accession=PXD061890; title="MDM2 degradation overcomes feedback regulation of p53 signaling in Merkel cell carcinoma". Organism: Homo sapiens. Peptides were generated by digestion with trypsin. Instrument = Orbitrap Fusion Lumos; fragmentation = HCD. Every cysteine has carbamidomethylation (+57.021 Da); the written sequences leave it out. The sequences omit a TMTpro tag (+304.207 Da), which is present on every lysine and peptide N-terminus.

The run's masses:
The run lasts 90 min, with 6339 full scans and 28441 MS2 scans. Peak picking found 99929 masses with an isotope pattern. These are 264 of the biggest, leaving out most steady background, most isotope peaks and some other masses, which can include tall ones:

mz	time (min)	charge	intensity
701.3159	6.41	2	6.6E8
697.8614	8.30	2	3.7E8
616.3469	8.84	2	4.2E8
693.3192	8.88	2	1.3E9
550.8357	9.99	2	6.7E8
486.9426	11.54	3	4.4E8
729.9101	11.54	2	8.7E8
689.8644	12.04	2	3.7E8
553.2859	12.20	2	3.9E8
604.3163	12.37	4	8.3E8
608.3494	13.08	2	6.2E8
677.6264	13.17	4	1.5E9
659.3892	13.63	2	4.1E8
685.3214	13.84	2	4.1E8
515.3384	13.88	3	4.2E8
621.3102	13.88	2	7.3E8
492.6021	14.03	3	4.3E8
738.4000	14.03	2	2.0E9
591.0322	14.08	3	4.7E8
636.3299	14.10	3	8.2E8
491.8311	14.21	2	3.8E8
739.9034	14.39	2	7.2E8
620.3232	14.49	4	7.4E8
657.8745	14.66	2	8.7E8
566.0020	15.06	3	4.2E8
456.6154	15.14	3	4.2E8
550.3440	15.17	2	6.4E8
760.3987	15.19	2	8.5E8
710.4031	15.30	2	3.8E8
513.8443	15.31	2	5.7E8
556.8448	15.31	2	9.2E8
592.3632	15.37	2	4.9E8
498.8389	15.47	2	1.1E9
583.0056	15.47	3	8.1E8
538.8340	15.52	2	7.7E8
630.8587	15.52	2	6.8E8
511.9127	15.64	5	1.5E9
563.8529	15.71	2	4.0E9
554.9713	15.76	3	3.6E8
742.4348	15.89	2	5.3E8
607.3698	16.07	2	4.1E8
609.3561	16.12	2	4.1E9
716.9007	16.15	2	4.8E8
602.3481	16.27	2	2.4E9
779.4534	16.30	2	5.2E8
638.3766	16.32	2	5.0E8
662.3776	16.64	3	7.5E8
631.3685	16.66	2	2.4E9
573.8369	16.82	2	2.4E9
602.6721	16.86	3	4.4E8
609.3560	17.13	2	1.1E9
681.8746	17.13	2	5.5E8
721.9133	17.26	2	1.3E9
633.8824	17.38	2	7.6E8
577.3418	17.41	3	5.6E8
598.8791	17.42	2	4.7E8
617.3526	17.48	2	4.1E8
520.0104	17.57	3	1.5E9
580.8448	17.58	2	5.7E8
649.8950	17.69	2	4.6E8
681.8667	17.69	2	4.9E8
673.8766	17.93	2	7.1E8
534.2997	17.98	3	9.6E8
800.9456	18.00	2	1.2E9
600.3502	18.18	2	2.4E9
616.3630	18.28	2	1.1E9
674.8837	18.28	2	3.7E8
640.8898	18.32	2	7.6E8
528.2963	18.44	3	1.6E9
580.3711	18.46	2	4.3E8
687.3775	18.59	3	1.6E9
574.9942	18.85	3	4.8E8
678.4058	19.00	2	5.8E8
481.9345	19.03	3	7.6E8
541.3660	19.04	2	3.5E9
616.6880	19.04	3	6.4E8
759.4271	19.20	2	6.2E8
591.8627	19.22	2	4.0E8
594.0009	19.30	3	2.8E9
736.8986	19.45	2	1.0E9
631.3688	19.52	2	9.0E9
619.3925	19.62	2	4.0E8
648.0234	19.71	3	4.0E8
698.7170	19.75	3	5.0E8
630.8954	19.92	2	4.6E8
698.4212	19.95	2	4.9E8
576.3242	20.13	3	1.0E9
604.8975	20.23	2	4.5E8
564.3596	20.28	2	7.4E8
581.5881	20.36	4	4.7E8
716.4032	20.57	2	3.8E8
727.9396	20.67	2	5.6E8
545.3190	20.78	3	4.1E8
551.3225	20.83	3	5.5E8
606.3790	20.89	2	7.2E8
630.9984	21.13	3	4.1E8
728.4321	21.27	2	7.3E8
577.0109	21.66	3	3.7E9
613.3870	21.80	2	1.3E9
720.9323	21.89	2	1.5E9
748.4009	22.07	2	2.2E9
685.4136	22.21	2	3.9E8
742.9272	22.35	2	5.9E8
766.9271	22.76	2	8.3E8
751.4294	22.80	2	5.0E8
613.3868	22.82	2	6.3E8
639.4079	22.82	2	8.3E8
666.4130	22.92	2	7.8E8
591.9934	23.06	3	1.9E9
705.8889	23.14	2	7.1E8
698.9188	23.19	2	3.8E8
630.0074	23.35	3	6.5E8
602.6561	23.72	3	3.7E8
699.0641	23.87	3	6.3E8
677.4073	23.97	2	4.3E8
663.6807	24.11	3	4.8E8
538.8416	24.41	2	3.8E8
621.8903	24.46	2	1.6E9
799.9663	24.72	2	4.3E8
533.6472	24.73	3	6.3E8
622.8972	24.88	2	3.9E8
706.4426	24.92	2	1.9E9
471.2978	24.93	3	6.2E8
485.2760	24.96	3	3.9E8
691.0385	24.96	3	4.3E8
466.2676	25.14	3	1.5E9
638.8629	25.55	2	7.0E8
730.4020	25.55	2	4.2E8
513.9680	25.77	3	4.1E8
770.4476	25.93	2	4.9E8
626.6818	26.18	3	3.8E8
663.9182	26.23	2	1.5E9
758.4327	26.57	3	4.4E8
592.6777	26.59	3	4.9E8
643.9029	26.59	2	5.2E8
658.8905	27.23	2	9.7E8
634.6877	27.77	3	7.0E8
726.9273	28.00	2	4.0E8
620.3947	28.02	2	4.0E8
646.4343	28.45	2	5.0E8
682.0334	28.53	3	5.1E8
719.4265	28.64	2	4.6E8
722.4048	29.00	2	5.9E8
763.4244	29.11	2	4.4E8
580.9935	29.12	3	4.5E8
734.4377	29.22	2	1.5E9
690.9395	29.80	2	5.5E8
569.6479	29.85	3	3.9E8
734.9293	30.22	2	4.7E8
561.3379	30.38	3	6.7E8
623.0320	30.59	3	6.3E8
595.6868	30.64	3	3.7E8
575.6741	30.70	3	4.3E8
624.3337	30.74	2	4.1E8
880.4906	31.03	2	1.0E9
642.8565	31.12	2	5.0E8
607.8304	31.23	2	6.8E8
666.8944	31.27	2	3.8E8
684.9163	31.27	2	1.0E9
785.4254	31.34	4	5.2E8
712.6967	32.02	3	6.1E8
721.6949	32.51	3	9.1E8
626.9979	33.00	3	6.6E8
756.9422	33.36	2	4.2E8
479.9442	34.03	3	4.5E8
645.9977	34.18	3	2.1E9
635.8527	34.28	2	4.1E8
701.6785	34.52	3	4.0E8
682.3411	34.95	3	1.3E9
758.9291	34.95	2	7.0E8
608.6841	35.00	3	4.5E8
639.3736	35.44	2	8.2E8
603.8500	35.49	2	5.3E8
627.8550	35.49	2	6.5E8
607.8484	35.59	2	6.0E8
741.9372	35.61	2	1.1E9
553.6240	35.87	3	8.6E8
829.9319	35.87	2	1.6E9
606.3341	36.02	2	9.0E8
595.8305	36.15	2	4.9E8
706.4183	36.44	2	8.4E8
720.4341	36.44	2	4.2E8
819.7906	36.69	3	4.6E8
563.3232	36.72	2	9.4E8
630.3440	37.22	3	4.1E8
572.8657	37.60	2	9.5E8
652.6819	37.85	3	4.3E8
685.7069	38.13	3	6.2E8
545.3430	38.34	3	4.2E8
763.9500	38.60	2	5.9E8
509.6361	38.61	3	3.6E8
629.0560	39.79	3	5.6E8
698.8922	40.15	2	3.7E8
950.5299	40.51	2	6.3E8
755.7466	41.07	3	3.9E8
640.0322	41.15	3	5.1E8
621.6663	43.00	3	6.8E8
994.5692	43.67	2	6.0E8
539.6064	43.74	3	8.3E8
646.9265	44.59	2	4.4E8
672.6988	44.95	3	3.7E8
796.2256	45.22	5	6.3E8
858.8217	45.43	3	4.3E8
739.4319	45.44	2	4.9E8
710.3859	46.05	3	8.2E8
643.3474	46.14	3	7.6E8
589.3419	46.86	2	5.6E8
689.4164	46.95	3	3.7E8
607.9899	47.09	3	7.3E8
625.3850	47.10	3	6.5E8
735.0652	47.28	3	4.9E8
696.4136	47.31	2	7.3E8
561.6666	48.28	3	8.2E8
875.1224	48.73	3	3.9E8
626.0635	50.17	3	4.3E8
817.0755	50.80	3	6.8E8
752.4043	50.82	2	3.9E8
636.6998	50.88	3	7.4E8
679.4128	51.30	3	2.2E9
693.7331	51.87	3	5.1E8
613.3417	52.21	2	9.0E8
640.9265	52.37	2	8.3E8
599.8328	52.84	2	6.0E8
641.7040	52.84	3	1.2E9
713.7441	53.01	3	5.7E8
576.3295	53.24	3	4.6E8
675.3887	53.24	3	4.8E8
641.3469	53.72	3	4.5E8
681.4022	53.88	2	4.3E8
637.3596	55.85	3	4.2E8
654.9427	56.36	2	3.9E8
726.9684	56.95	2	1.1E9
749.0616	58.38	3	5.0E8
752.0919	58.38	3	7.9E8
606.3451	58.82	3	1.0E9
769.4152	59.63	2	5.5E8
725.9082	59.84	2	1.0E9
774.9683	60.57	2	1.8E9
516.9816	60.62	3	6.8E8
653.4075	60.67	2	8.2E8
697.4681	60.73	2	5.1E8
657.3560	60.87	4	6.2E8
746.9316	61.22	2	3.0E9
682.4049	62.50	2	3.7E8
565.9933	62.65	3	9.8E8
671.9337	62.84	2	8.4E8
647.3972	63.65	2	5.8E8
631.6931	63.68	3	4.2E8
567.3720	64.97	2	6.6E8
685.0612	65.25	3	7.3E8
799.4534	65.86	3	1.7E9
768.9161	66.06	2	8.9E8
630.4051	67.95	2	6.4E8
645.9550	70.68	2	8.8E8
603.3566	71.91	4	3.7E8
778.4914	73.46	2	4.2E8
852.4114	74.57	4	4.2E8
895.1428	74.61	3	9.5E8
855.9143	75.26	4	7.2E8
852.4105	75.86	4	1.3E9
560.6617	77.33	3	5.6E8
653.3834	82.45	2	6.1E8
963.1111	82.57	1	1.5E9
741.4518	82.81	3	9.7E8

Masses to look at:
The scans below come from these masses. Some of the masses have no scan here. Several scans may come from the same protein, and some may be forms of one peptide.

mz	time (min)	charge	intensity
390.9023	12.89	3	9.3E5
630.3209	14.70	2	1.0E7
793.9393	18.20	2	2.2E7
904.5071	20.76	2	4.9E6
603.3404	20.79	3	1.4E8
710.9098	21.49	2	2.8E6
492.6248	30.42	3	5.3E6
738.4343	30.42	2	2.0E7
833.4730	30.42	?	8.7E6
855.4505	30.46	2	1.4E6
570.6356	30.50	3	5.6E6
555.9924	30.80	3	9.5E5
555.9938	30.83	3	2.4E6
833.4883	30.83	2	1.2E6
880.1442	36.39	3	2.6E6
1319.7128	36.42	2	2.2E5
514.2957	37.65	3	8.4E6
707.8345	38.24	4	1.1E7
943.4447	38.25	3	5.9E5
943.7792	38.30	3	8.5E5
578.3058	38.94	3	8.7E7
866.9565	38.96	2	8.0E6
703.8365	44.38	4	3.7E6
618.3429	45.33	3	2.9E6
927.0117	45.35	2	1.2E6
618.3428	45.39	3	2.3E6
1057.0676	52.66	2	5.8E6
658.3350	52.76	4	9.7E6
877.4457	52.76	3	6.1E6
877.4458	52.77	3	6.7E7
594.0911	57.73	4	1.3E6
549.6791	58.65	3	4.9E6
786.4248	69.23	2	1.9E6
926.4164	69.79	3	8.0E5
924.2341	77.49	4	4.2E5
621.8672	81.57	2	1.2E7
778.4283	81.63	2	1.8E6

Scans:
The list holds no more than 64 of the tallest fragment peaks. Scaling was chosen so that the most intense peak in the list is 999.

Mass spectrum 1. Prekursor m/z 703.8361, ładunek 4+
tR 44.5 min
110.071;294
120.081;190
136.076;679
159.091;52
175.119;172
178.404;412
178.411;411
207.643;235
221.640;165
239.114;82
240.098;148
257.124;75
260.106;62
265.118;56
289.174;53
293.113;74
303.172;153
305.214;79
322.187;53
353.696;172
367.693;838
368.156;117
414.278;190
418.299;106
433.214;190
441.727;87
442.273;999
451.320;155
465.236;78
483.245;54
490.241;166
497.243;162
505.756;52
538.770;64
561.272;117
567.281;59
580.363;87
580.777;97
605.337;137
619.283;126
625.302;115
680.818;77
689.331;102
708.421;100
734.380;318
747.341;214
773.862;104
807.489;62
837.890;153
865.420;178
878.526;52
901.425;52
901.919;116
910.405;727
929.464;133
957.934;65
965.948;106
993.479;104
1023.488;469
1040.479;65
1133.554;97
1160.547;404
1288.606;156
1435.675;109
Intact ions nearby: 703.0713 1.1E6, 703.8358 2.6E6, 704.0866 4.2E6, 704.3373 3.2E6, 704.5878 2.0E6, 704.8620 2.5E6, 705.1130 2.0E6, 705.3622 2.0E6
Fragment annotation: 175.119 -> y1+ +R; 490.241 -> y3+ +WE; 619.283 -> y4+ +E; 747.341 -> y5+ +Q; 910.405 -> y6+ +Y; 1023.488 -> y7+ +L; 1160.547 -> y8+ +H; 580.777 -> y8++; 1288.606 -> y9+ +Q; 1435.675 -> y10+ +F; 442.273 -> b1+ +H; 221.640 -> b1++; 605.337 -> b2+ +Y; 303.172 -> b2++; 734.380 -> b3+ +E; 367.693 -> b3++; 865.420 -> b4+ +M; 433.214 -> b4++; 993.479 -> b5+ +Q; 497.243 -> b5++; 561.272 -> b6++ +Q; 625.302 -> b7++ +Q; 689.331 -> b8++ +Q; 773.862 -> y11-NH3++; 837.890 -> y12-NH3++; 901.425 -> y13-H2O++; 901.919 -> y13-NH3++; 965.948 -> y14-NH3++; 680.818 -> b8-NH3++; 414.278 -> a1+; 257.124 -> int. QQ; 260.106 -> int. MQ; 265.118 -> int. YE-CO; 293.113 -> int. YE; 110.071 -> immonium H; 120.081 -> immonium F; 136.076 -> immonium Y; 159.091 -> immonium W; 305.214 -> tag ion
Best hit: HYEMQQQQFQHLYQEWER, probability 0.99
From: YLP motif-containing protein 1 (YLPM1, P49750)

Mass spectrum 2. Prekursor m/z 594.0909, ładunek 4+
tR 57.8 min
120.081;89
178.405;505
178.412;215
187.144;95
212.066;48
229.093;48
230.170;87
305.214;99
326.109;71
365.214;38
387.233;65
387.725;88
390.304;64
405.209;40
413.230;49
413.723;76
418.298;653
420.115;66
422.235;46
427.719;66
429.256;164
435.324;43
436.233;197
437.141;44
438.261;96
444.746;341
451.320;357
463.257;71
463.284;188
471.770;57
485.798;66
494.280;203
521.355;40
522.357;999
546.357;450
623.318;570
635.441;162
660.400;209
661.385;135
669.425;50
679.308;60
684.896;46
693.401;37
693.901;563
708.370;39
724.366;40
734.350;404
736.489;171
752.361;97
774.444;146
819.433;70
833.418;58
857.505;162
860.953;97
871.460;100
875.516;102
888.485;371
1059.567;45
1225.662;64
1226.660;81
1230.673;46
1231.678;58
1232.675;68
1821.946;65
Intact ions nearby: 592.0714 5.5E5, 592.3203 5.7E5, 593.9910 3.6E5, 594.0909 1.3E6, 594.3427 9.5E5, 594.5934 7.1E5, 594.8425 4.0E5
Fragment annotation: none made
Best hit: no confident match

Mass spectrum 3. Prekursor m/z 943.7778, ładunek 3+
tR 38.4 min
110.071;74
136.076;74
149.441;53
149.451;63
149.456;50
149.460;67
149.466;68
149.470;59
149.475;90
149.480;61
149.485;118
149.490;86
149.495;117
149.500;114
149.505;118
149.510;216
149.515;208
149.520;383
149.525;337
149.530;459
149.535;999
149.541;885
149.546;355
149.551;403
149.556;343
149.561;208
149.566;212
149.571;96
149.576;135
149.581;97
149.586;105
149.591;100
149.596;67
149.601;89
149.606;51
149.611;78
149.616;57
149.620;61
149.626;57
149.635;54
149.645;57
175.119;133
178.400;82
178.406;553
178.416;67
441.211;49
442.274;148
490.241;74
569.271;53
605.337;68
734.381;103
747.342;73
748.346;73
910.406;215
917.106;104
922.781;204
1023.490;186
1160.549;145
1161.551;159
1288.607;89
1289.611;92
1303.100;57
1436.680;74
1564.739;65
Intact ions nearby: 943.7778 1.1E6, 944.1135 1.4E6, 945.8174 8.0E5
Fragment annotation: 175.119 -> y1+ +R; 490.241 -> y3+ +WE; 747.342 -> y5+ +QE; 910.406 -> y6+ +Y; 1023.490 -> y7+ +L; 1160.549 -> y8+ +H; 1288.607 -> y9+ +Q; 442.274 -> b1+ +H; 605.337 -> b2+ +Y; 734.381 -> b3+ +E; 441.211 -> b4++ +M(ox); 569.271 -> b6++ +QQ; 110.071 -> immonium H; 136.076 -> immonium Y; 748.346 -> y5+ iso1; 1161.551 -> y8+ iso1; 1289.611 -> y9+ iso1
Best hit: HYEM(ox)QQQQFQHLYQEWER at M+1, probability 0.98
From: YLP motif-containing protein 1 (YLPM1, P49750)

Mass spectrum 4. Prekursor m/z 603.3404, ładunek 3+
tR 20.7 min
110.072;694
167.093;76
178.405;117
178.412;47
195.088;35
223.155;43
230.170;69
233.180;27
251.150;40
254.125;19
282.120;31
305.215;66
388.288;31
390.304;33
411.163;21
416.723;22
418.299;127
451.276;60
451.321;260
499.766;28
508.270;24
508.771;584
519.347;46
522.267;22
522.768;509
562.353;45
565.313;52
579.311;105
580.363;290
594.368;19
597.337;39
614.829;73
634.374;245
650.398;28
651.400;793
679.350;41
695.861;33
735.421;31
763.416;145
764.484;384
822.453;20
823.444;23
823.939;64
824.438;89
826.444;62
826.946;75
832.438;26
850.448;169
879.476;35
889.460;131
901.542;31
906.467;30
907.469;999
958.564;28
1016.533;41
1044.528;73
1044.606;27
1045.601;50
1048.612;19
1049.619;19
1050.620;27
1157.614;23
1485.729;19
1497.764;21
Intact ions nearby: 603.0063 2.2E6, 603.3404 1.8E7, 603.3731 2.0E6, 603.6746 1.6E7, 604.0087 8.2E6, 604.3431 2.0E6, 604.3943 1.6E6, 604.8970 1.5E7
Fragment annotation: 451.321 -> y1+ +K; 580.363 -> y2+ +E; 651.400 -> y3+ +A; 764.484 -> y4+ +L; 901.542 -> y5+ +H; 451.276 -> y5++; 958.564 -> y6+ +G; 1045.601 -> y7+ +S; 695.861 -> y10++ +TDE; 418.299 -> b1+ +I; 519.347 -> b2+ +T; 634.374 -> b3+ +D; 763.416 -> b4+ +E; 850.448 -> b5+ +S; 907.469 -> b6+ +G; 1044.528 -> b7+ +H; 522.768 -> b7++; 1157.614 -> b8+ +L; 579.311 -> b8++; 614.829 -> b9++ +A; 679.350 -> b10++ +E; 562.353 -> y2-H2O+; 832.438 -> b5-H2O+; 889.460 -> b6-H2O+; 390.304 -> a1+; 735.421 -> a4+; 822.453 -> a5+; 879.476 -> a6+; 1016.533 -> a7+; 597.337 -> parent-H2O+++; 167.093 -> int. GH-CO; 195.088 -> int. GH; 223.155 -> int. HL-CO; 251.150 -> int. HL; 282.120 -> int. SGH; 411.163 -> int. ESGH; 110.072 -> immonium H; 305.215 -> tag ion
Best hit: ITDESGHLAEK, probability 0.99
From: YLP motif-containing protein 1 (YLPM1, P49750)

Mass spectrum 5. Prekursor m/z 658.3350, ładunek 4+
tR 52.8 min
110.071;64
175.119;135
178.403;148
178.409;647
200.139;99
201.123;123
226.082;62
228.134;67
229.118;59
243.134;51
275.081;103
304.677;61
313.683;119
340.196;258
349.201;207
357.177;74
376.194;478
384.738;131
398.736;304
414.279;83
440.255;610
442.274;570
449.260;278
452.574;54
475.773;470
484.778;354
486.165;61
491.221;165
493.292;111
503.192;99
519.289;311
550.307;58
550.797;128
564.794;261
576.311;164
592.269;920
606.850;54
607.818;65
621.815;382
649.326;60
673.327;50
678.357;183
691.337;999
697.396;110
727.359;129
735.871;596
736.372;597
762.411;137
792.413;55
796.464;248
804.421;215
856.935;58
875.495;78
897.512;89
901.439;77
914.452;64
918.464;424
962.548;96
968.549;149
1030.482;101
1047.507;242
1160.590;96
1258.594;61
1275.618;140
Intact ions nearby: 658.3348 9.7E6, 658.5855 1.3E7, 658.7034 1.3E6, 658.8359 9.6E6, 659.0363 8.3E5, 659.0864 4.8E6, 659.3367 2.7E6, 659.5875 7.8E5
Fragment annotation: 175.119 -> y1+ +R; 376.194 -> y3+ +SN; 491.221 -> y4+ +D; 592.269 -> y5+ +T; 691.337 -> y6+ +V; 804.421 -> y7+ +L; 918.464 -> y8+ +N; 1047.507 -> y9+ +E; 1160.590 -> y10+ +L; 1275.618 -> y11+ +D; 442.274 -> b1+ +H; 313.683 -> b3++ +PS; 697.396 -> b4+ +A; 349.201 -> b4++; 796.464 -> b5+ +V; 398.736 -> b5++; 897.512 -> b6+ +T; 449.260 -> b6++; 968.549 -> b7+ +A; 484.778 -> b7++; 564.794 -> b8++ +C; 621.815 -> b9++ +N; 678.357 -> b10++ +L; 735.871 -> b11++ +D; 792.413 -> b12++ +L; 856.935 -> b13++ +E; 673.327 -> y6-H2O+; 901.439 -> y8-NH3+; 1030.482 -> y9-NH3+; 1258.594 -> y11-NH3+; 304.677 -> b3-H2O++; 340.196 -> b4-H2O++; 440.255 -> b6-H2O++; 475.773 -> b7-H2O++; 727.359 -> b11-NH3++; 414.279 -> a1+; 200.139 -> int. NL-CO; 201.123 -> int. VT; 228.134 -> int. NL; 229.118 -> int. LD; 243.134 -> int. LE; 275.081 -> int. CN; 357.177 -> int. LEN; 503.192 -> int. CNLD; 110.071 -> immonium H; 736.372 -> b11++ iso1
Best hit: HPSAVTACNLDLENLVTDSNR, probability 0.99
From: Coatomer subunit gamma-1 (COPG1, Q9Y678)

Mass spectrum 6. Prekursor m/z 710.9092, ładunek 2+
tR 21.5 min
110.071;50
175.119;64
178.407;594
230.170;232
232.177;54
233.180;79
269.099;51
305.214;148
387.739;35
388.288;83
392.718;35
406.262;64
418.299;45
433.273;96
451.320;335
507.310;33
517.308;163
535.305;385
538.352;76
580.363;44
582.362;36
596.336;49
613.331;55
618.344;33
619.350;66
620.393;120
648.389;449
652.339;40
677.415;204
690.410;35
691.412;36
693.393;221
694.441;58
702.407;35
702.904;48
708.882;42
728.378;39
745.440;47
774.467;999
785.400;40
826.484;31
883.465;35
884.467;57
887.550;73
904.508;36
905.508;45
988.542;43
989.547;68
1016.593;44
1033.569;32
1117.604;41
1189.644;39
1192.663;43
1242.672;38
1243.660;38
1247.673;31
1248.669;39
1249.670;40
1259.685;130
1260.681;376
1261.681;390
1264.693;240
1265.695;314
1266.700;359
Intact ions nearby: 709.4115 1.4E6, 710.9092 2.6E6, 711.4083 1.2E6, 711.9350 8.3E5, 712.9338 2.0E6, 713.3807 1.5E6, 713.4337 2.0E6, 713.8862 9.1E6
Fragment annotation: 451.320 -> y1+ +K; 538.352 -> y2+ +S; 694.441 -> y4+ +GV; 988.542 -> y6+ +YM; 433.273 -> b1+ +Q; 596.336 -> b2+ +Y; 883.465 -> b5+ +MGV; 620.393 -> y3-NH3+; 677.415 -> y4-NH3+; 305.214 -> tag ion
Best hit: QYMGVSK, probability 0.90
From: U3 small nucleolar RNA-associated protein 4 homolog (UTP4, Q969X6)

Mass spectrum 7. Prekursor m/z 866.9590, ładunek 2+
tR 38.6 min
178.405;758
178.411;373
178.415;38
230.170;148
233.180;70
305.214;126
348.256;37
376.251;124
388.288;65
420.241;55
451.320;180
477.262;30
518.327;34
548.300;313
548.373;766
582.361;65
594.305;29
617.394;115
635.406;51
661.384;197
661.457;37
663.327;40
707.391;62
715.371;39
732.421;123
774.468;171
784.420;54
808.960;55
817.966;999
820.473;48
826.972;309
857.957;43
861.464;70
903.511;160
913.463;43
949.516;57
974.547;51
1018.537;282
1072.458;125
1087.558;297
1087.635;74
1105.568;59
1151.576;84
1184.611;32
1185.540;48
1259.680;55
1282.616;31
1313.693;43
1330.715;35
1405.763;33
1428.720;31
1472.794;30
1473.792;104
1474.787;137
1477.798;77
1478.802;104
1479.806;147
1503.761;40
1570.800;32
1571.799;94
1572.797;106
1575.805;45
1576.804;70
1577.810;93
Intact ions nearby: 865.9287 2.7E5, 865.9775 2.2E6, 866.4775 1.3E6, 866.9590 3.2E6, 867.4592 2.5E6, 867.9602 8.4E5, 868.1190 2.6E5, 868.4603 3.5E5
Fragment annotation: 451.320 -> y1+ +K; 548.373 -> y2+ +P; 661.457 -> y3+ +L; 477.262 -> b2+ +GD; 548.300 -> b3+ +A; 663.327 -> b4+ +D; 1072.458 -> b7+ +MYD; 1185.540 -> b8+ +L; 857.957 -> parent-H2O++; 305.214 -> tag ion
Best hit: GDADMYDLPK, probability 0.90; DGADMYDLPK, probability 0.05
From: Emerin (EMD, P50402)

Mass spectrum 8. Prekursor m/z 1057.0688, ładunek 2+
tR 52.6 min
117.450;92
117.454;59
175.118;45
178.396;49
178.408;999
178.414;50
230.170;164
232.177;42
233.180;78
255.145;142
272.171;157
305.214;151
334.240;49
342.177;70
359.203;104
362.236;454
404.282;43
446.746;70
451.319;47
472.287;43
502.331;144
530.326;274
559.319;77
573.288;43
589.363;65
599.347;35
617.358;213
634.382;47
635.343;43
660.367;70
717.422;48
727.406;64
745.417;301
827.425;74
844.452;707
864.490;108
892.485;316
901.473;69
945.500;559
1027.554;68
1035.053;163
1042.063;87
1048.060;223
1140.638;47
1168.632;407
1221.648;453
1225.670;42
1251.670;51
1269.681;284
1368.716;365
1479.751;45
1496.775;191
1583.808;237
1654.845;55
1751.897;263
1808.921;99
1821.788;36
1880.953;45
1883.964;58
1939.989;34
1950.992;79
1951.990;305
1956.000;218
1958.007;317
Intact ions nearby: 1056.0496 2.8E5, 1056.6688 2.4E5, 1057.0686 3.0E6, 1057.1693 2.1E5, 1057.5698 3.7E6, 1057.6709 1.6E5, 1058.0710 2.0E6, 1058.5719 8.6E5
Fragment annotation: 175.118 -> y1+ +R; 272.171 -> y2+ +P; 359.203 -> y3+ +S; 472.287 -> y4+ +L; 559.319 -> y5+ +S; 660.367 -> y6+ +T; 844.452 -> y8+ +PS; 945.500 -> y9+ +T; 1221.648 -> y11+ +YI; 1368.716 -> y12+ +F; 1496.775 -> y13+ +Q; 1583.808 -> y14+ +S; 1654.845 -> y15+ +A; 1751.897 -> y16+ +P; 362.236 -> b1+ +G; 530.326 -> b3+ +PA; 617.358 -> b4+ +S; 745.417 -> b5+ +Q; 892.485 -> b6+ +F; 1168.632 -> b8+ +YI; 1269.681 -> b9+ +T; 255.145 -> y2-NH3+; 342.177 -> y3-NH3+; 827.425 -> y8-NH3+; 1479.751 -> y13-NH3+; 599.347 -> b4-H2O+; 727.406 -> b5-H2O+; 1251.670 -> b9-H2O+; 334.240 -> a1+; 502.331 -> a3+; 589.363 -> a4+; 717.422 -> a5+; 864.490 -> a6+; 1140.638 -> a8+; 1048.060 -> parent-H2O++; 573.288 -> int. PSTSLS; 305.214 -> tag ion
Best hit: GPASQFYITPSTSLSPR, probability 0.99
From: YLP motif-containing protein 1 (YLPM1, P49750)

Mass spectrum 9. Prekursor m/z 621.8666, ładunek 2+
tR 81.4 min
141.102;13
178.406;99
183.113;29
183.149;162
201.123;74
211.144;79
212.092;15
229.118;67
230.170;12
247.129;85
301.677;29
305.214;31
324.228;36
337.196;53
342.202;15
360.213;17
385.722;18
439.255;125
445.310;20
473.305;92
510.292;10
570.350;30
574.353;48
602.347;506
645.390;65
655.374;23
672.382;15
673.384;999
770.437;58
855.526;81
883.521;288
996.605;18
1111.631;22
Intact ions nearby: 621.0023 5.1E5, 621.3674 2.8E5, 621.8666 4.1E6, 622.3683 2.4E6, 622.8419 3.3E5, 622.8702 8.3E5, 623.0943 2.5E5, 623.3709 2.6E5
Fragment annotation: 602.347 -> y5+; 301.677 -> y5++; 673.384 -> y6+ +A; 337.196 -> y6++; 770.437 -> y7+ +P; 385.722 -> y7++; 473.305 -> b2+ +AP; 445.310 -> a2+; 305.214 -> tag ion
Best hit: APPAALWGR, probability 0.35
From: Rho GTPase-activating protein SYDE1 (SYDE1, Q6ZW31), if the peptide is right

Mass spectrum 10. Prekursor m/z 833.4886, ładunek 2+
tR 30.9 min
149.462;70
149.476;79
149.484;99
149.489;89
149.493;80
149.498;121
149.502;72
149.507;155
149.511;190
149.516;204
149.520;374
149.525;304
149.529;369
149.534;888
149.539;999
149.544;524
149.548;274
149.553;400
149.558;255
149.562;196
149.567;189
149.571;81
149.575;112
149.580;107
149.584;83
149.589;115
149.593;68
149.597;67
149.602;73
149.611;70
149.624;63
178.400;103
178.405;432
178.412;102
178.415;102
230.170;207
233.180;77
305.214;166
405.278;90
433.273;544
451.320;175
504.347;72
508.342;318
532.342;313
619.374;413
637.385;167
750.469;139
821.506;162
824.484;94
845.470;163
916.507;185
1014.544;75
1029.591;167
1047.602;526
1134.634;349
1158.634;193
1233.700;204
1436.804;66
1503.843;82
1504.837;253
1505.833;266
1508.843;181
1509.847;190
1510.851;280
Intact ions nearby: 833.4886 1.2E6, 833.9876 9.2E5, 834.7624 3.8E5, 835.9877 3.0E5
Fragment annotation: 451.320 -> y1+ +K; 508.342 -> y2+ +G; 637.385 -> y3+ +E; 750.469 -> y4+ +L; 821.506 -> y5+ +A; 1047.602 -> y7+ +PE; 1134.634 -> y8+ +S; 1233.700 -> y9+ +V; 433.273 -> b1+ +Q; 532.342 -> b2+ +V; 619.374 -> b3+ +S; 845.470 -> b5+ +PE; 916.507 -> b6+ +A; 1029.591 -> b7+ +L; 1158.634 -> b8+ +E; 405.278 -> a1+; 504.347 -> a2+; 824.484 -> parent-H2O++; 305.214 -> tag ion
Best hit: QVSPEALEGK, probability 0.99
From: DNA excision repair protein ERCC-5 (ERCC5, P28715)

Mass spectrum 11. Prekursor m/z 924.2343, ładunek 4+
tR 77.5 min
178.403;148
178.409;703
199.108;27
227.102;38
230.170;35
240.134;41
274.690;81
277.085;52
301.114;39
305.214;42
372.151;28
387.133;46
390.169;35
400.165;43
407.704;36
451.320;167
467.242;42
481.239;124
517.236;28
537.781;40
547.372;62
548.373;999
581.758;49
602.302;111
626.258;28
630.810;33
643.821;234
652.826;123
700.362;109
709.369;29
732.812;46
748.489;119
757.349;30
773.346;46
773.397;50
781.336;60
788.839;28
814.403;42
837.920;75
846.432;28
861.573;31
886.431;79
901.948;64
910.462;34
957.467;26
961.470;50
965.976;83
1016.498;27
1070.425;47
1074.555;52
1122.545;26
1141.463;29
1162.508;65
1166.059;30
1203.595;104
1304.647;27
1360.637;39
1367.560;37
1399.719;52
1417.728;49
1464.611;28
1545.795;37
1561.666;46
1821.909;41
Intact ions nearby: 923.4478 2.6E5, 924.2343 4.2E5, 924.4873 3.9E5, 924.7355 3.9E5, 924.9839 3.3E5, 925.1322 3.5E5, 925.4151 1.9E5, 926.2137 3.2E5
Fragment annotation: 451.320 -> y1+ +K; 548.373 -> y2+ +P; 274.690 -> y2++; 748.489 -> y4+ +SI; 861.573 -> y5+ +I; 700.362 -> b3+ +EHE; 814.403 -> b4+ +N; 407.704 -> b4++; 961.470 -> b5+ +F; 481.239 -> b5++; 1074.555 -> b6+ +L; 537.781 -> b6++; 1203.595 -> b7+ +E; 602.302 -> b7++; 1304.647 -> b8+ +T; 652.826 -> b8++; 1417.728 -> b9+ +I; 709.369 -> b9++; 1545.795 -> b10+ +Q; 773.397 -> b10++; 837.920 -> b11++ +E; 901.948 -> b12++ +Q; 965.976 -> b13++ +Q; 1016.498 -> b14++ +T; 1360.637 -> b21++; 643.821 -> b8-H2O++; 1399.719 -> b9-H2O+; 957.467 -> b13-NH3++; 1122.545 -> b16-H2O++; 1166.059 -> b17-H2O++; 301.114 -> int. GQD; 372.151 -> int. AGQD; 305.214 -> tag ion
Best hit: EHENFLETIQEQQTTESAGQDLISIPK, probability 0.99
From: DNA excision repair protein ERCC-5 (ERCC5, P28715)

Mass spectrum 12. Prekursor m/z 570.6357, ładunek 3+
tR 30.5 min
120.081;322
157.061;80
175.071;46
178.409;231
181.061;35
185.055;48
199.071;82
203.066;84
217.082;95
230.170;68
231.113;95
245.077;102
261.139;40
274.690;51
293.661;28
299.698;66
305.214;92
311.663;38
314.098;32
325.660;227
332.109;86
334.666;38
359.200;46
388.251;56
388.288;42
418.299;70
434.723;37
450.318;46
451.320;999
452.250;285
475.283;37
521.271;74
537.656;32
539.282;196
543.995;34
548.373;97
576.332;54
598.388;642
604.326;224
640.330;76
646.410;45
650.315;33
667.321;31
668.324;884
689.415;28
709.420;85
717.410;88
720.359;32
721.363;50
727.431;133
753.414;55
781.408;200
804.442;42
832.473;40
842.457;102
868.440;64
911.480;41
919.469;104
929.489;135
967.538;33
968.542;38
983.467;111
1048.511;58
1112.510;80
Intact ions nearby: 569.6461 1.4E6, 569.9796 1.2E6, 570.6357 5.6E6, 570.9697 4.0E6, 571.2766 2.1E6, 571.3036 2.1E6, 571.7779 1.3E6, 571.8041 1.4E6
Fragment annotation: 451.320 -> y1+ +K; 598.388 -> y2+ +F; 299.698 -> y2++; 727.431 -> y3+ +E; 842.457 -> y4+ +D; 929.489 -> y5+ +S; 452.250 -> b1+ +M(ox); 539.282 -> b2+ +S; 668.324 -> b3+ +E; 781.408 -> b4+ +I; 868.440 -> b5+ +S; 983.467 -> b6+ +D; 1112.510 -> b7+ +E; 709.420 -> y3-H2O+; 911.480 -> y5-H2O+; 475.283 -> b2-CH4SO+; 521.271 -> b2-H2O+; 604.326 -> b3-CH4SO+; 650.315 -> b3-H2O+; 717.410 -> b4-CH4SO+; 804.442 -> b5-CH4SO+; 919.469 -> b6-CH4SO+; 1048.511 -> b7-CH4SO+; 640.330 -> a3+; 753.414 -> a4+; 175.071 -> int. SD-CO; 185.055 -> int. SD-H2O; 199.071 -> int. SE-H2O; 203.066 -> int. SD; 217.082 -> int. SE; 245.077 -> int. DE; 314.098 -> int. SDE-H2O; 332.109 -> int. SDE; 120.081 -> immonium F; 305.214 -> tag ion
Best hit: M(ox)SEISDEFK, probability 0.99
From: Coatomer subunit gamma-1 (COPG1, Q9Y678)

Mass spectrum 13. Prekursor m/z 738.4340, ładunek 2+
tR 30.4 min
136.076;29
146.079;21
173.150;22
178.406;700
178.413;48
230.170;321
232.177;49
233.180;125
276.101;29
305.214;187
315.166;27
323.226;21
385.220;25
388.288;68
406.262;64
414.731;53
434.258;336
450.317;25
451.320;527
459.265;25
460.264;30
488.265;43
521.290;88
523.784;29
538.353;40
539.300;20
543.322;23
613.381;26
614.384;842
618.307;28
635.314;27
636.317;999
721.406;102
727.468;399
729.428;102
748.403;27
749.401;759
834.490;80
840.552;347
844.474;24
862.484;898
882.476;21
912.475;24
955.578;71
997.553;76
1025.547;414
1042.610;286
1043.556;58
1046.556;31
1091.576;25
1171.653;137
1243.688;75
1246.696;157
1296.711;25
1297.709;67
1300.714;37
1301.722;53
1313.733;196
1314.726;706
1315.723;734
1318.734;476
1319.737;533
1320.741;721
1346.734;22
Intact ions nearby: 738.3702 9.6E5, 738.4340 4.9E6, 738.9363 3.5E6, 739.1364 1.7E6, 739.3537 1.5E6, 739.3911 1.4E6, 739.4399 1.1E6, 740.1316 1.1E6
Fragment annotation: 451.320 -> y1+ +K; 614.384 -> y2+ +Y; 727.468 -> y3+ +I; 840.552 -> y4+ +I; 955.578 -> y5+ +D; 1042.610 -> y6+ +S; 434.258 -> b1+ +E; 521.290 -> b2+ +S; 636.317 -> b3+ +D; 749.401 -> b4+ +I; 862.484 -> b5+ +I; 1025.547 -> b6+ +Y; 618.307 -> b3-H2O+; 844.474 -> b5-H2O+; 406.262 -> a1+; 721.406 -> a4+; 834.490 -> a5+; 997.553 -> a6+; 729.428 -> parent-H2O++; 136.076 -> immonium Y; 305.214 -> tag ion
Best hit: ESDIIYK, probability 0.99
From: Nipped-B-like protein (NIPBL, Q6KC79)

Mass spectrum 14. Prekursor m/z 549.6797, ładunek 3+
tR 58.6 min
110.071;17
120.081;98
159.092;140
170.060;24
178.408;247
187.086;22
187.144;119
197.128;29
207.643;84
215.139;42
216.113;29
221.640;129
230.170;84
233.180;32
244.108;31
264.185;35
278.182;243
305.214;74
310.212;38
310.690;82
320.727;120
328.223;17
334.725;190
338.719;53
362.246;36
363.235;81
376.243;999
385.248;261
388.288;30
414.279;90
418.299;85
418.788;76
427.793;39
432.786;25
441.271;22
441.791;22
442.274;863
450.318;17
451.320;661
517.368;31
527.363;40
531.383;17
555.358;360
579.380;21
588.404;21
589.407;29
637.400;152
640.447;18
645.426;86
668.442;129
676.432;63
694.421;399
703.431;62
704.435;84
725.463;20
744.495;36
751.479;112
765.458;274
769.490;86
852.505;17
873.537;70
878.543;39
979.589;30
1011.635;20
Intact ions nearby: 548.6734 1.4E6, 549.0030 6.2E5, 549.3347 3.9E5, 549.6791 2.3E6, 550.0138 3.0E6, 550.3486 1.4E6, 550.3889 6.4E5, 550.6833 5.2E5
Fragment annotation: 451.320 -> y1+ +K; 637.400 -> y2+ +W; 694.421 -> y3+ +G; 765.458 -> y4+ +A; 878.543 -> y5+ +I; 979.589 -> y6+ +T; 442.274 -> b1+ +H; 221.640 -> b1++; 555.358 -> b2+ +L; 278.182 -> b2++; 668.442 -> b3+ +L; 334.725 -> b3++; 769.490 -> b4+ +T; 385.248 -> b4++; 441.791 -> b5++ +I; 310.690 -> y2-NH3++; 751.479 -> b4-H2O+; 376.243 -> b4-H2O++; 432.786 -> b5-H2O++; 414.279 -> a1+; 527.363 -> a2+; 640.447 -> a3+; 187.144 -> int. LT-CO; 197.128 -> int. LT-H2O; 215.139 -> int. LT; 216.113 -> int. GW-CO; 244.108 -> int. GW; 310.212 -> int. LLT-H2O; 328.223 -> int. LLT; 110.071 -> immonium H; 159.092 -> immonium W; 305.214 -> tag ion
Best hit: HLLTIAGWK, probability 0.99
From: Kinesin-like protein KIF19 (KIF19, Q2TAC6)

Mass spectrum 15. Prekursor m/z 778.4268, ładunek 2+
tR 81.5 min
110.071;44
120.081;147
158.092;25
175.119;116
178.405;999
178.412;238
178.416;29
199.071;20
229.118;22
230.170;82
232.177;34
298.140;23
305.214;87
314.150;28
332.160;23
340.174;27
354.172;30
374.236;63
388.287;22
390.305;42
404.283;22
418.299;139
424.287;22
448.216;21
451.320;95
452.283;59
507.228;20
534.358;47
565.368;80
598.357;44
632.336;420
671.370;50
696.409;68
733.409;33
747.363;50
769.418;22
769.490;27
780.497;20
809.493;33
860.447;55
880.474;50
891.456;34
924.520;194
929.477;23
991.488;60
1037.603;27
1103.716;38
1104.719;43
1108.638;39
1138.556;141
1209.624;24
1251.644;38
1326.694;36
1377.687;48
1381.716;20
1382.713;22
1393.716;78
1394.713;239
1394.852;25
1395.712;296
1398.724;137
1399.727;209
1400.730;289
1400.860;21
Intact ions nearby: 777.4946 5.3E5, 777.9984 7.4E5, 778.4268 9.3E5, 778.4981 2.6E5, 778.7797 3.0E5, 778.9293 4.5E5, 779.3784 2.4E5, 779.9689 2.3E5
Fragment annotation: 175.119 -> y1+ +R; 448.216 -> y4+ +GSE; 632.336 -> y6+ +LA; 747.363 -> y7+ +D; 860.447 -> y8+ +I; 991.488 -> y9+ +M; 1138.556 -> y10+ +F; 418.299 -> b1+ +L; 565.368 -> b2+ +F; 696.409 -> b3+ +M; 809.493 -> b4+ +I; 924.520 -> b5+ +D; 1037.603 -> b6+ +L; 1108.638 -> b7+ +A; 158.092 -> y1-NH3+; 390.305 -> a1+; 769.418 -> parent-H2O++; 507.228 -> int. FMID; 120.081 -> immonium F; 305.214 -> tag ion
Best hit: LFMIDLAGSER, probability 0.99
From: Kinesin-like protein KIF19 (KIF19, Q2TAC6)

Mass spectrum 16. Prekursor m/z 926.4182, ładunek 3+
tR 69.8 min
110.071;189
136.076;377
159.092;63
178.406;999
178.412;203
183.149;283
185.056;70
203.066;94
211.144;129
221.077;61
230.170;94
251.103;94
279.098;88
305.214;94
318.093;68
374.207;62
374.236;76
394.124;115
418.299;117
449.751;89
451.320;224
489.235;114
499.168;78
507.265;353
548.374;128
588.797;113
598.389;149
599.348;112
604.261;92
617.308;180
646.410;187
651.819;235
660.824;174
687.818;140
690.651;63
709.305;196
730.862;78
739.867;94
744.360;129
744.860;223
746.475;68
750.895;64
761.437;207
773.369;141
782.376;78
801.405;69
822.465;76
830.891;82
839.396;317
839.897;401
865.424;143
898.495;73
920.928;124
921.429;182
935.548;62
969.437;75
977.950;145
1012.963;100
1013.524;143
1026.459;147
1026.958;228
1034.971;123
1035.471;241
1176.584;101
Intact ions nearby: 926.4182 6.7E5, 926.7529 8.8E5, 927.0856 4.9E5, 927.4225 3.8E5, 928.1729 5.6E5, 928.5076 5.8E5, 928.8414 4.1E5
Fragment annotation: 221.077 -> y2+ +DS; 499.168 -> y4+ +YD; 709.305 -> y6+ +PL; 418.299 -> b1+ +L; 646.410 -> b3+ +LD; 761.437 -> b4+ +D; 898.495 -> b5+ +H; 449.751 -> b5++; 1013.524 -> b6+ +D; 507.265 -> b6++; 1176.584 -> b7+ +Y; 588.797 -> b7++; 617.308 -> b8++ +G; 660.824 -> b9++ +S; 782.376 -> b11++ +WG; 839.396 -> b12++ +N; 920.928 -> b13++ +Y; 977.950 -> b14++ +N; 1034.971 -> b15++ +N; 203.066 -> y2-H2O+; 318.093 -> y3-H2O+; 651.819 -> b9-H2O++; 744.860 -> b10-H2O++; 773.369 -> b11-H2O++; 830.891 -> b12-NH3++; 969.437 -> b14-NH3++; 1026.459 -> b15-NH3++; 183.149 -> int. PL-CO; 211.144 -> int. PL; 251.103 -> int. DY-CO; 279.098 -> int. DY; 374.207 -> int. PLY; 394.124 -> int. YDD; 489.235 -> int. PLYD; 604.261 -> int. PLYDD; 110.071 -> immonium H; 136.076 -> immonium Y; 159.092 -> immonium W; 305.214 -> tag ion; 839.897 -> b12++ iso1; 921.429 -> b13++ iso1; 1026.958 -> b15-NH3++ iso1; 1035.471 -> b15++ iso1
Best hit: LLDDHDYGSWGNYNNPLYDDS, probability 0.99
From: Prostate androgen-regulated mucin-like protein 1 (PARM1, Q6UWI2)

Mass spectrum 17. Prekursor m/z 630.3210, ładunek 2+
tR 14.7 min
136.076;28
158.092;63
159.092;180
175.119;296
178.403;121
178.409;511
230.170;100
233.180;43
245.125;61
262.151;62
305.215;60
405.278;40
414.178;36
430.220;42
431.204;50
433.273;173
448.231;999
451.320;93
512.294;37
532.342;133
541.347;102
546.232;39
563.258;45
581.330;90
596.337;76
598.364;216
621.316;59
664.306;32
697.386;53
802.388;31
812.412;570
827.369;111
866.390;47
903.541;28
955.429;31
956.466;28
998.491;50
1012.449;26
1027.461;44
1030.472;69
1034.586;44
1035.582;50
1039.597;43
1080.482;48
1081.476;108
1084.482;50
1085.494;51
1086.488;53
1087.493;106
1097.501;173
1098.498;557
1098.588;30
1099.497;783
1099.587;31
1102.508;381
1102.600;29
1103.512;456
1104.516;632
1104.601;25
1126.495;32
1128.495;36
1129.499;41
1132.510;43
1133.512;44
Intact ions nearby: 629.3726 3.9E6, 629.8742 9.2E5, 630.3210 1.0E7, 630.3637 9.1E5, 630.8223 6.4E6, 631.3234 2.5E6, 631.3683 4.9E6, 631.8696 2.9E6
Fragment annotation: 175.119 -> y1+ +R; 262.151 -> y2+ +S; 448.231 -> y3+ +W; 563.258 -> y4+ +D; 664.306 -> y5+ +T; 827.369 -> y6+ +Y; 433.273 -> b1+ +Q; 596.337 -> b2+ +Y; 697.386 -> b3+ +T; 812.412 -> b4+ +D; 998.491 -> b5+ +W; 158.092 -> y1-NH3+; 245.125 -> y2-NH3+; 430.220 -> y3-H2O+; 431.204 -> y3-NH3+; 546.232 -> y4-NH3+; 405.278 -> a1+; 621.316 -> parent-H2O++; 136.076 -> immonium Y; 159.092 -> immonium W; 305.215 -> tag ion
Best hit: QYTDWSR, probability 0.99
From: U3 small nucleolar RNA-associated protein 4 homolog (UTP4, Q969X6)

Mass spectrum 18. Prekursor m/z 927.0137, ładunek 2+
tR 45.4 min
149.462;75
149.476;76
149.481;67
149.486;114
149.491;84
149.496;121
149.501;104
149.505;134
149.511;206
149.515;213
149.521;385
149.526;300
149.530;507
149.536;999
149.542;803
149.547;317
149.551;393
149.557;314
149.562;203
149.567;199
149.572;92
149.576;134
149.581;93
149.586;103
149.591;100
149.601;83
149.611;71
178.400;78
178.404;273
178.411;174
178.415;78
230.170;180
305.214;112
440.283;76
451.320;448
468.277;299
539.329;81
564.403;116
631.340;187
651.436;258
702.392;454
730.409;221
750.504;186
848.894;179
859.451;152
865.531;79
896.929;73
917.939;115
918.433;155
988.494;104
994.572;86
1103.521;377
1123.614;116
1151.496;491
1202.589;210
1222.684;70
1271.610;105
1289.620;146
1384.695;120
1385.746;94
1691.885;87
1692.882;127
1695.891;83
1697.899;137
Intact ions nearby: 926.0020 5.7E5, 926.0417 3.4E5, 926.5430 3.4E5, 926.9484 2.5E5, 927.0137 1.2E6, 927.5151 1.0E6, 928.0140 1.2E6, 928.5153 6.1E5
Fragment annotation: 451.320 -> y1+ +K; 564.403 -> y2+ +I; 651.436 -> y3+ +S; 750.504 -> y4+ +V; 865.531 -> y5+ +D; 994.572 -> y6+ +E; 1123.614 -> y7+ +E; 1222.684 -> y8+ +V; 1385.746 -> y9+ +Y; 468.277 -> b1+ +Y; 631.340 -> b2+ +Y; 730.409 -> b3+ +V; 859.451 -> b4+ +E; 988.494 -> b5+ +E; 1103.521 -> b6+ +D; 1202.589 -> b7+ +V; 1289.620 -> b8+ +S; 1271.610 -> b8-H2O+; 1384.695 -> b9-H2O+; 440.283 -> a1+; 305.214 -> tag ion
Best hit: YYVEEDVSIK, probability 0.99
From: Zinc finger and BTB domain-containing protein 1 (ZBTB1, Q9Y2K1)

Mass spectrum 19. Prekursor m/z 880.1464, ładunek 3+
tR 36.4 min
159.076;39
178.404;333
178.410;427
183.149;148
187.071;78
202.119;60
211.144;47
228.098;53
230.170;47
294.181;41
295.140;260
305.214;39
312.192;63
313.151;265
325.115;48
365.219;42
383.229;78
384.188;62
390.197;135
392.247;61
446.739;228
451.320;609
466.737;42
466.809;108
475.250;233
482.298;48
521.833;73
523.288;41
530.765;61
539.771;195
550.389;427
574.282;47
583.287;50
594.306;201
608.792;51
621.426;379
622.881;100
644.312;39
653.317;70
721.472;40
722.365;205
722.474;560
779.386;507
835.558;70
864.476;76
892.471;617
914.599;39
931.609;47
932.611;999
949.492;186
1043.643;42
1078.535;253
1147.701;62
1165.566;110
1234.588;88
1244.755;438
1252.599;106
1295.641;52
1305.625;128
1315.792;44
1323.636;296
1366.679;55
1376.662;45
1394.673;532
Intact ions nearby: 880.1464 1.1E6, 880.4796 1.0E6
Fragment annotation: 451.320 -> y1+ +K; 550.389 -> y2+ +V; 621.426 -> y3+ +A; 722.474 -> y4+ +T; 835.558 -> y5+ +I; 932.611 -> y6+ +P; 466.809 -> y6++; 1147.701 -> y8+ +SQ; 1244.755 -> y9+ +P; 622.881 -> y9++; 1315.792 -> y10+ +A; 392.247 -> b1+ +S; 594.306 -> b3+ +SD; 722.365 -> b4+ +Q; 779.386 -> b5+ +G; 892.471 -> b6+ +L; 949.492 -> b7+ +G; 1078.535 -> b8+ +E; 1165.566 -> b9+ +S; 1252.599 -> b10+ +S; 1323.636 -> b11+ +A; 1394.673 -> b12+ +A; 914.599 -> y6-H2O+; 1043.643 -> y7-NH3+; 521.833 -> y7-H2O++; 1234.588 -> b10-H2O+; 1305.625 -> b11-H2O+; 1376.662 -> b12-H2O+; 864.476 -> a6+; 1295.641 -> a11+; 1366.679 -> a12+; 159.076 -> int. SA; 183.149 -> int. PI-CO; 187.071 -> int. GE; 211.144 -> int. PI; 294.181 -> int. PIT-H2O; 295.140 -> int. PSQ-H2O; 312.192 -> int. PIT; 313.151 -> int. PSQ; 383.229 -> int. PITA; 384.188 -> int. APSQ; 482.298 -> int. PITAV; 523.288 -> int. PSQPI; 305.214 -> tag ion
Best hit: SSDQGLGESSAAPSQPITAVK, probability 0.99
From: YLP motif-containing protein 1 (YLPM1, P49750)

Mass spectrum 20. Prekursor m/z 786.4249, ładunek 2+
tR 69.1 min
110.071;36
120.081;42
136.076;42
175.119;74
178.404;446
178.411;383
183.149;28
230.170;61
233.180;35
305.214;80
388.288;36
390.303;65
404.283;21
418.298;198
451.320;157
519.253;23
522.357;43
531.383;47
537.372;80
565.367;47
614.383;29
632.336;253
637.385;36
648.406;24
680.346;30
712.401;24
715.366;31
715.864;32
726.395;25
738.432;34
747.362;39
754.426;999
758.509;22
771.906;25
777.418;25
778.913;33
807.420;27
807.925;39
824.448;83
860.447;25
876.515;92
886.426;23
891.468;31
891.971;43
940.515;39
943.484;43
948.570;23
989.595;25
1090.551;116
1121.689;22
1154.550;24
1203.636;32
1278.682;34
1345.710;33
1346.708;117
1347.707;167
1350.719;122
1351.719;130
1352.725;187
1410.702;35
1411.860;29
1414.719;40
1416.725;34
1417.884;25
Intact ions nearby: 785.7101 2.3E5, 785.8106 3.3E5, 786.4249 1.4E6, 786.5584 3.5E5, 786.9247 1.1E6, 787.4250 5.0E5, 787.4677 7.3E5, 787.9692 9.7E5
Relative to scan 15, the neutral mass is about 16.00 Da heavier. Shared peaks include scan 15's b1+, b2+, y1+, y6+, y7+ and y8+. Shifted by that mass: scan 15's b3+ to 712.401, b5+ to 940.515, y10+ to 1154.550.
Fragment annotation: 175.119 -> y1+ +R; 519.253 -> y5+; 632.336 -> y6+ +L; 747.362 -> y7+ +D; 860.447 -> y8+ +I; 1154.550 -> y10+ +FM(ox); 418.298 -> b1+ +L; 565.367 -> b2+ +F; 712.401 -> b3+ +M(ox); 940.515 -> b5+ +ID; 943.484 -> y9-CH4SO+; 1090.551 -> y10-CH4SO+; 648.406 -> b3-CH4SO+; 876.515 -> b5-CH4SO+; 989.595 -> b6-CH4SO+; 390.303 -> a1+; 537.372 -> a2+; 754.426 -> parent-CH4SO++; 777.418 -> parent-H2O++; 120.081 -> immonium F; 305.214 -> tag ion
Best hit: LFM(ox)IDLAGSER, probability 0.99
From: Kinesin-like protein KIF19 (KIF19, Q2TAC6)

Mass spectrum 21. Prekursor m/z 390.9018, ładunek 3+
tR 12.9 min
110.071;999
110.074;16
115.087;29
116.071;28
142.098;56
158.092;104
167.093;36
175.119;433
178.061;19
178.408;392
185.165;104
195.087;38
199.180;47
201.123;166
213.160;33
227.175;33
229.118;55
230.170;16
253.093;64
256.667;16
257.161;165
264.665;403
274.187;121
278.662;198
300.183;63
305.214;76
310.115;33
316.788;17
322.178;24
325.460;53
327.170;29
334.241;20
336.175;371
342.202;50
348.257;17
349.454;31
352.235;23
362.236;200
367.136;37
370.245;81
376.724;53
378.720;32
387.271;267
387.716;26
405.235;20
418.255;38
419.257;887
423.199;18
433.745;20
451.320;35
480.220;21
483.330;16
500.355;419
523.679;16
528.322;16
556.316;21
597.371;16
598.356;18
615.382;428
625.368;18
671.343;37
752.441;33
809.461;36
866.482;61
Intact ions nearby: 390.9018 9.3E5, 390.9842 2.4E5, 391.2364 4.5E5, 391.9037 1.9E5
Fragment annotation: 175.119 -> y1+ +R; 274.187 -> y2+ +V; 387.271 -> y3+ +L; 500.355 -> y4+ +I; 615.382 -> y5+ +D; 752.441 -> y6+ +H; 376.724 -> y6++; 809.461 -> y7+ +G; 405.235 -> y7++; 362.236 -> b1+ +G; 419.257 -> b2+ +G; 556.316 -> b3+ +H; 278.662 -> b3++; 671.343 -> b4+ +D; 336.175 -> b4++; 158.092 -> y1-NH3+; 257.161 -> y2-NH3+; 370.245 -> y3-NH3+; 483.330 -> y4-NH3+; 597.371 -> y5-H2O+; 598.356 -> y5-NH3+; 327.170 -> b4-H2O++; 334.241 -> a1+; 528.322 -> a3+; 167.093 -> int. GH-CO; 185.165 -> int. LV-CO; 195.087 -> int. GH; 199.180 -> int. IL-CO; 201.123 -> int. DI-CO; 213.160 -> int. LV; 227.175 -> int. IL; 229.118 -> int. DI; 253.093 -> int. HD; 310.115 -> int. GHD; 342.202 -> int. DIL; 423.199 -> int. GHDI; 110.071 -> immonium H; 305.214 -> tag ion
Best hit: GGHDILVR, probability 0.99
From: Coatomer subunit gamma-1 (COPG1, Q9Y678)

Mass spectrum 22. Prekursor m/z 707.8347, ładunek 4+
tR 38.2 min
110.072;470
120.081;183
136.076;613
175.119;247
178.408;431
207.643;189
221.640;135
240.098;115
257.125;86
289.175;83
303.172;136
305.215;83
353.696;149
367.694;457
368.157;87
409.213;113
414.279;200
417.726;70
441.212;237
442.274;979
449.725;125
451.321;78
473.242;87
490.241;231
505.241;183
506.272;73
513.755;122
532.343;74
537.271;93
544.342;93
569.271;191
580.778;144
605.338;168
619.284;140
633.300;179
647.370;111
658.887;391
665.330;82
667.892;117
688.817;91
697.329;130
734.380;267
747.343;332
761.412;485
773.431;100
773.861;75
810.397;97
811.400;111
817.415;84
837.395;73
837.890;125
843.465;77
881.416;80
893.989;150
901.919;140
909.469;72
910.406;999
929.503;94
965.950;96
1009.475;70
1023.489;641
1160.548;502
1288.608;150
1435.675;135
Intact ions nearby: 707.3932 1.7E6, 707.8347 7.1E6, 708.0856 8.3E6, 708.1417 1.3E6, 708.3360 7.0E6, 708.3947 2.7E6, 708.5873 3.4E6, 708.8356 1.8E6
Against scan 1, the neutral mass is about 15.99 Da heavier. The peaks in common include scan 1's y4+, y5+, y6+, y7+, y8+, y8++, y9+ and y10+. Moved by the same mass, divided by the ion's charge: scan 1's b4+ to 881.416, b4++ to 441.212, b5+ to 1009.475, b5++ to 505.241, b6++ to 569.271.
Fragment annotation: 175.119 -> y1+ +R; 490.241 -> y3+ +WE; 619.284 -> y4+ +E; 747.343 -> y5+ +Q; 910.406 -> y6+ +Y; 1023.489 -> y7+ +L; 1160.548 -> y8+ +H; 580.778 -> y8++; 1288.608 -> y9+ +Q; 1435.675 -> y10+ +F; 442.274 -> b1+ +H; 221.640 -> b1++; 605.338 -> b2+ +Y; 303.172 -> b2++; 734.380 -> b3+ +E; 367.694 -> b3++; 881.416 -> b4+ +M(ox); 441.212 -> b4++; 1009.475 -> b5+ +Q; 505.241 -> b5++; 569.271 -> b6++ +Q; 633.300 -> b7++ +Q; 697.329 -> b8++ +Q; 773.861 -> y11-NH3++; 837.395 -> y12-H2O++; 837.890 -> y12-NH3++; 901.919 -> y13-NH3++; 965.950 -> y14-NH3++; 817.415 -> b4-CH4SO+; 688.817 -> b8-NH3++; 414.279 -> a1+; 257.125 -> int. QQ; 110.072 -> immonium H; 120.081 -> immonium F; 136.076 -> immonium Y; 305.215 -> tag ion
Best hit: HYEM(ox)QQQQFQHLYQEWER, probability 0.99
From: YLP motif-containing protein 1 (YLPM1, P49750)

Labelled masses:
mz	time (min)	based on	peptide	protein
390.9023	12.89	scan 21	GGHDILVR	COPG1
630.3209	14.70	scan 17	QYTDWSR	UTP4
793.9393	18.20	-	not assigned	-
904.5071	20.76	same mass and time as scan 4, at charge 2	ITDESGHLAEK	YLPM1
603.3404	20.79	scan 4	ITDESGHLAEK	YLPM1
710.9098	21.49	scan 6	QYMGVSK	UTP4
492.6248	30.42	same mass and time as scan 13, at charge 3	ESDIIYK	NIPBL
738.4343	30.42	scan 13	ESDIIYK	NIPBL
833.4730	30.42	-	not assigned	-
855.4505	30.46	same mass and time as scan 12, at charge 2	M(ox)SEISDEFK	COPG1
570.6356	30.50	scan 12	M(ox)SEISDEFK	COPG1
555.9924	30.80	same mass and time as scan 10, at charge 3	QVSPEALEGK	ERCC5
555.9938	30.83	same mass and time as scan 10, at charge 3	QVSPEALEGK	ERCC5
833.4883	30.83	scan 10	QVSPEALEGK	ERCC5
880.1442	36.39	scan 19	SSDQGLGESSAAPSQPITAVK	YLPM1
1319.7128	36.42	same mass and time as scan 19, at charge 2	SSDQGLGESSAAPSQPITAVK	YLPM1
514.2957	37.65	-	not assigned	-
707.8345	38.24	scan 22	HYEM(ox)QQQQFQHLYQEWER	YLPM1
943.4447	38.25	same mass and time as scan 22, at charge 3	HYEM(ox)QQQQFQHLYQEWER	YLPM1
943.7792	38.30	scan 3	HYEM(ox)QQQQFQHLYQEWER at M+1	YLPM1
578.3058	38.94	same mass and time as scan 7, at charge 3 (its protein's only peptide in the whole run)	GDADMYDLPK	EMD (rests on one peptide)
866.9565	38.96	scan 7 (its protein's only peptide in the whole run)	GDADMYDLPK	EMD (rests on one peptide)
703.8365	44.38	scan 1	HYEMQQQQFQHLYQEWER	YLPM1
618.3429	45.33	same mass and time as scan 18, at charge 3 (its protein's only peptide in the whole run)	YYVEEDVSIK	ZBTB1 (rests on one peptide)
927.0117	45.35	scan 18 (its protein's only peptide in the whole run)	YYVEEDVSIK	ZBTB1 (rests on one peptide)
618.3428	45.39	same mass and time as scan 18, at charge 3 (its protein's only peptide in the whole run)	YYVEEDVSIK	ZBTB1 (rests on one peptide)
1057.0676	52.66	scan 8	GPASQFYITPSTSLSPR	YLPM1
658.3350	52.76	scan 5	HPSAVTACNLDLENLVTDSNR	COPG1
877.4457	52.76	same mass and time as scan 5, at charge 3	HPSAVTACNLDLENLVTDSNR	COPG1
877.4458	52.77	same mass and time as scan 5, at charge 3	HPSAVTACNLDLENLVTDSNR	COPG1
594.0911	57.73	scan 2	not assigned	-
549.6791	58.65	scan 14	HLLTIAGWK	KIF19
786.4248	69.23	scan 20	LFM(ox)IDLAGSER	KIF19
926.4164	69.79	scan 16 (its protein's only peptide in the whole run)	LLDDHDYGSWGNYNNPLYDDS	PARM1 (rests on one peptide)
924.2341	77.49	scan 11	EHENFLETIQEQQTTESAGQDLISIPK	ERCC5
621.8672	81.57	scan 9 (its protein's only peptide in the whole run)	APPAALWGR (only a guess)	SYDE1, if the peptide is right (rests on one peptide)
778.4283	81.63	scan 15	LFMIDLAGSER	KIF19

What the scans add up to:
- Scans 1, 3, 4, 8, 19 and 22: 4 peptides of YLP motif-containing protein 1 (YLPM1, P49750). These scans cover residues 440-457, 715-735, 815-831 and 2128-2138 of its 2146 residues.
- Scans 5, 12 and 21: 3 peptides of Coatomer subunit gamma-1 (COPG1, Q9Y678). These scans cover residues 318-338, 368-376 and 836-843 of its 874 residues.
- Scans 6 and 17: 2 peptides of U3 small nucleolar RNA-associated protein 4 homolog (UTP4, Q969X6). These scans cover residues 187-193 and 559-565 of its 686 residues.
- Scans 10 and 11: 2 peptides of DNA excision repair protein ERCC-5 (ERCC5, P28715). These scans cover residues 16-25 and 610-636 of its 1186 residues.
- Scans 14, 15 and 20: 2 peptides of Kinesin-like protein KIF19 (KIF19, Q2TAC6). These scans cover residues 246-256 and 457-465 of its 998 residues.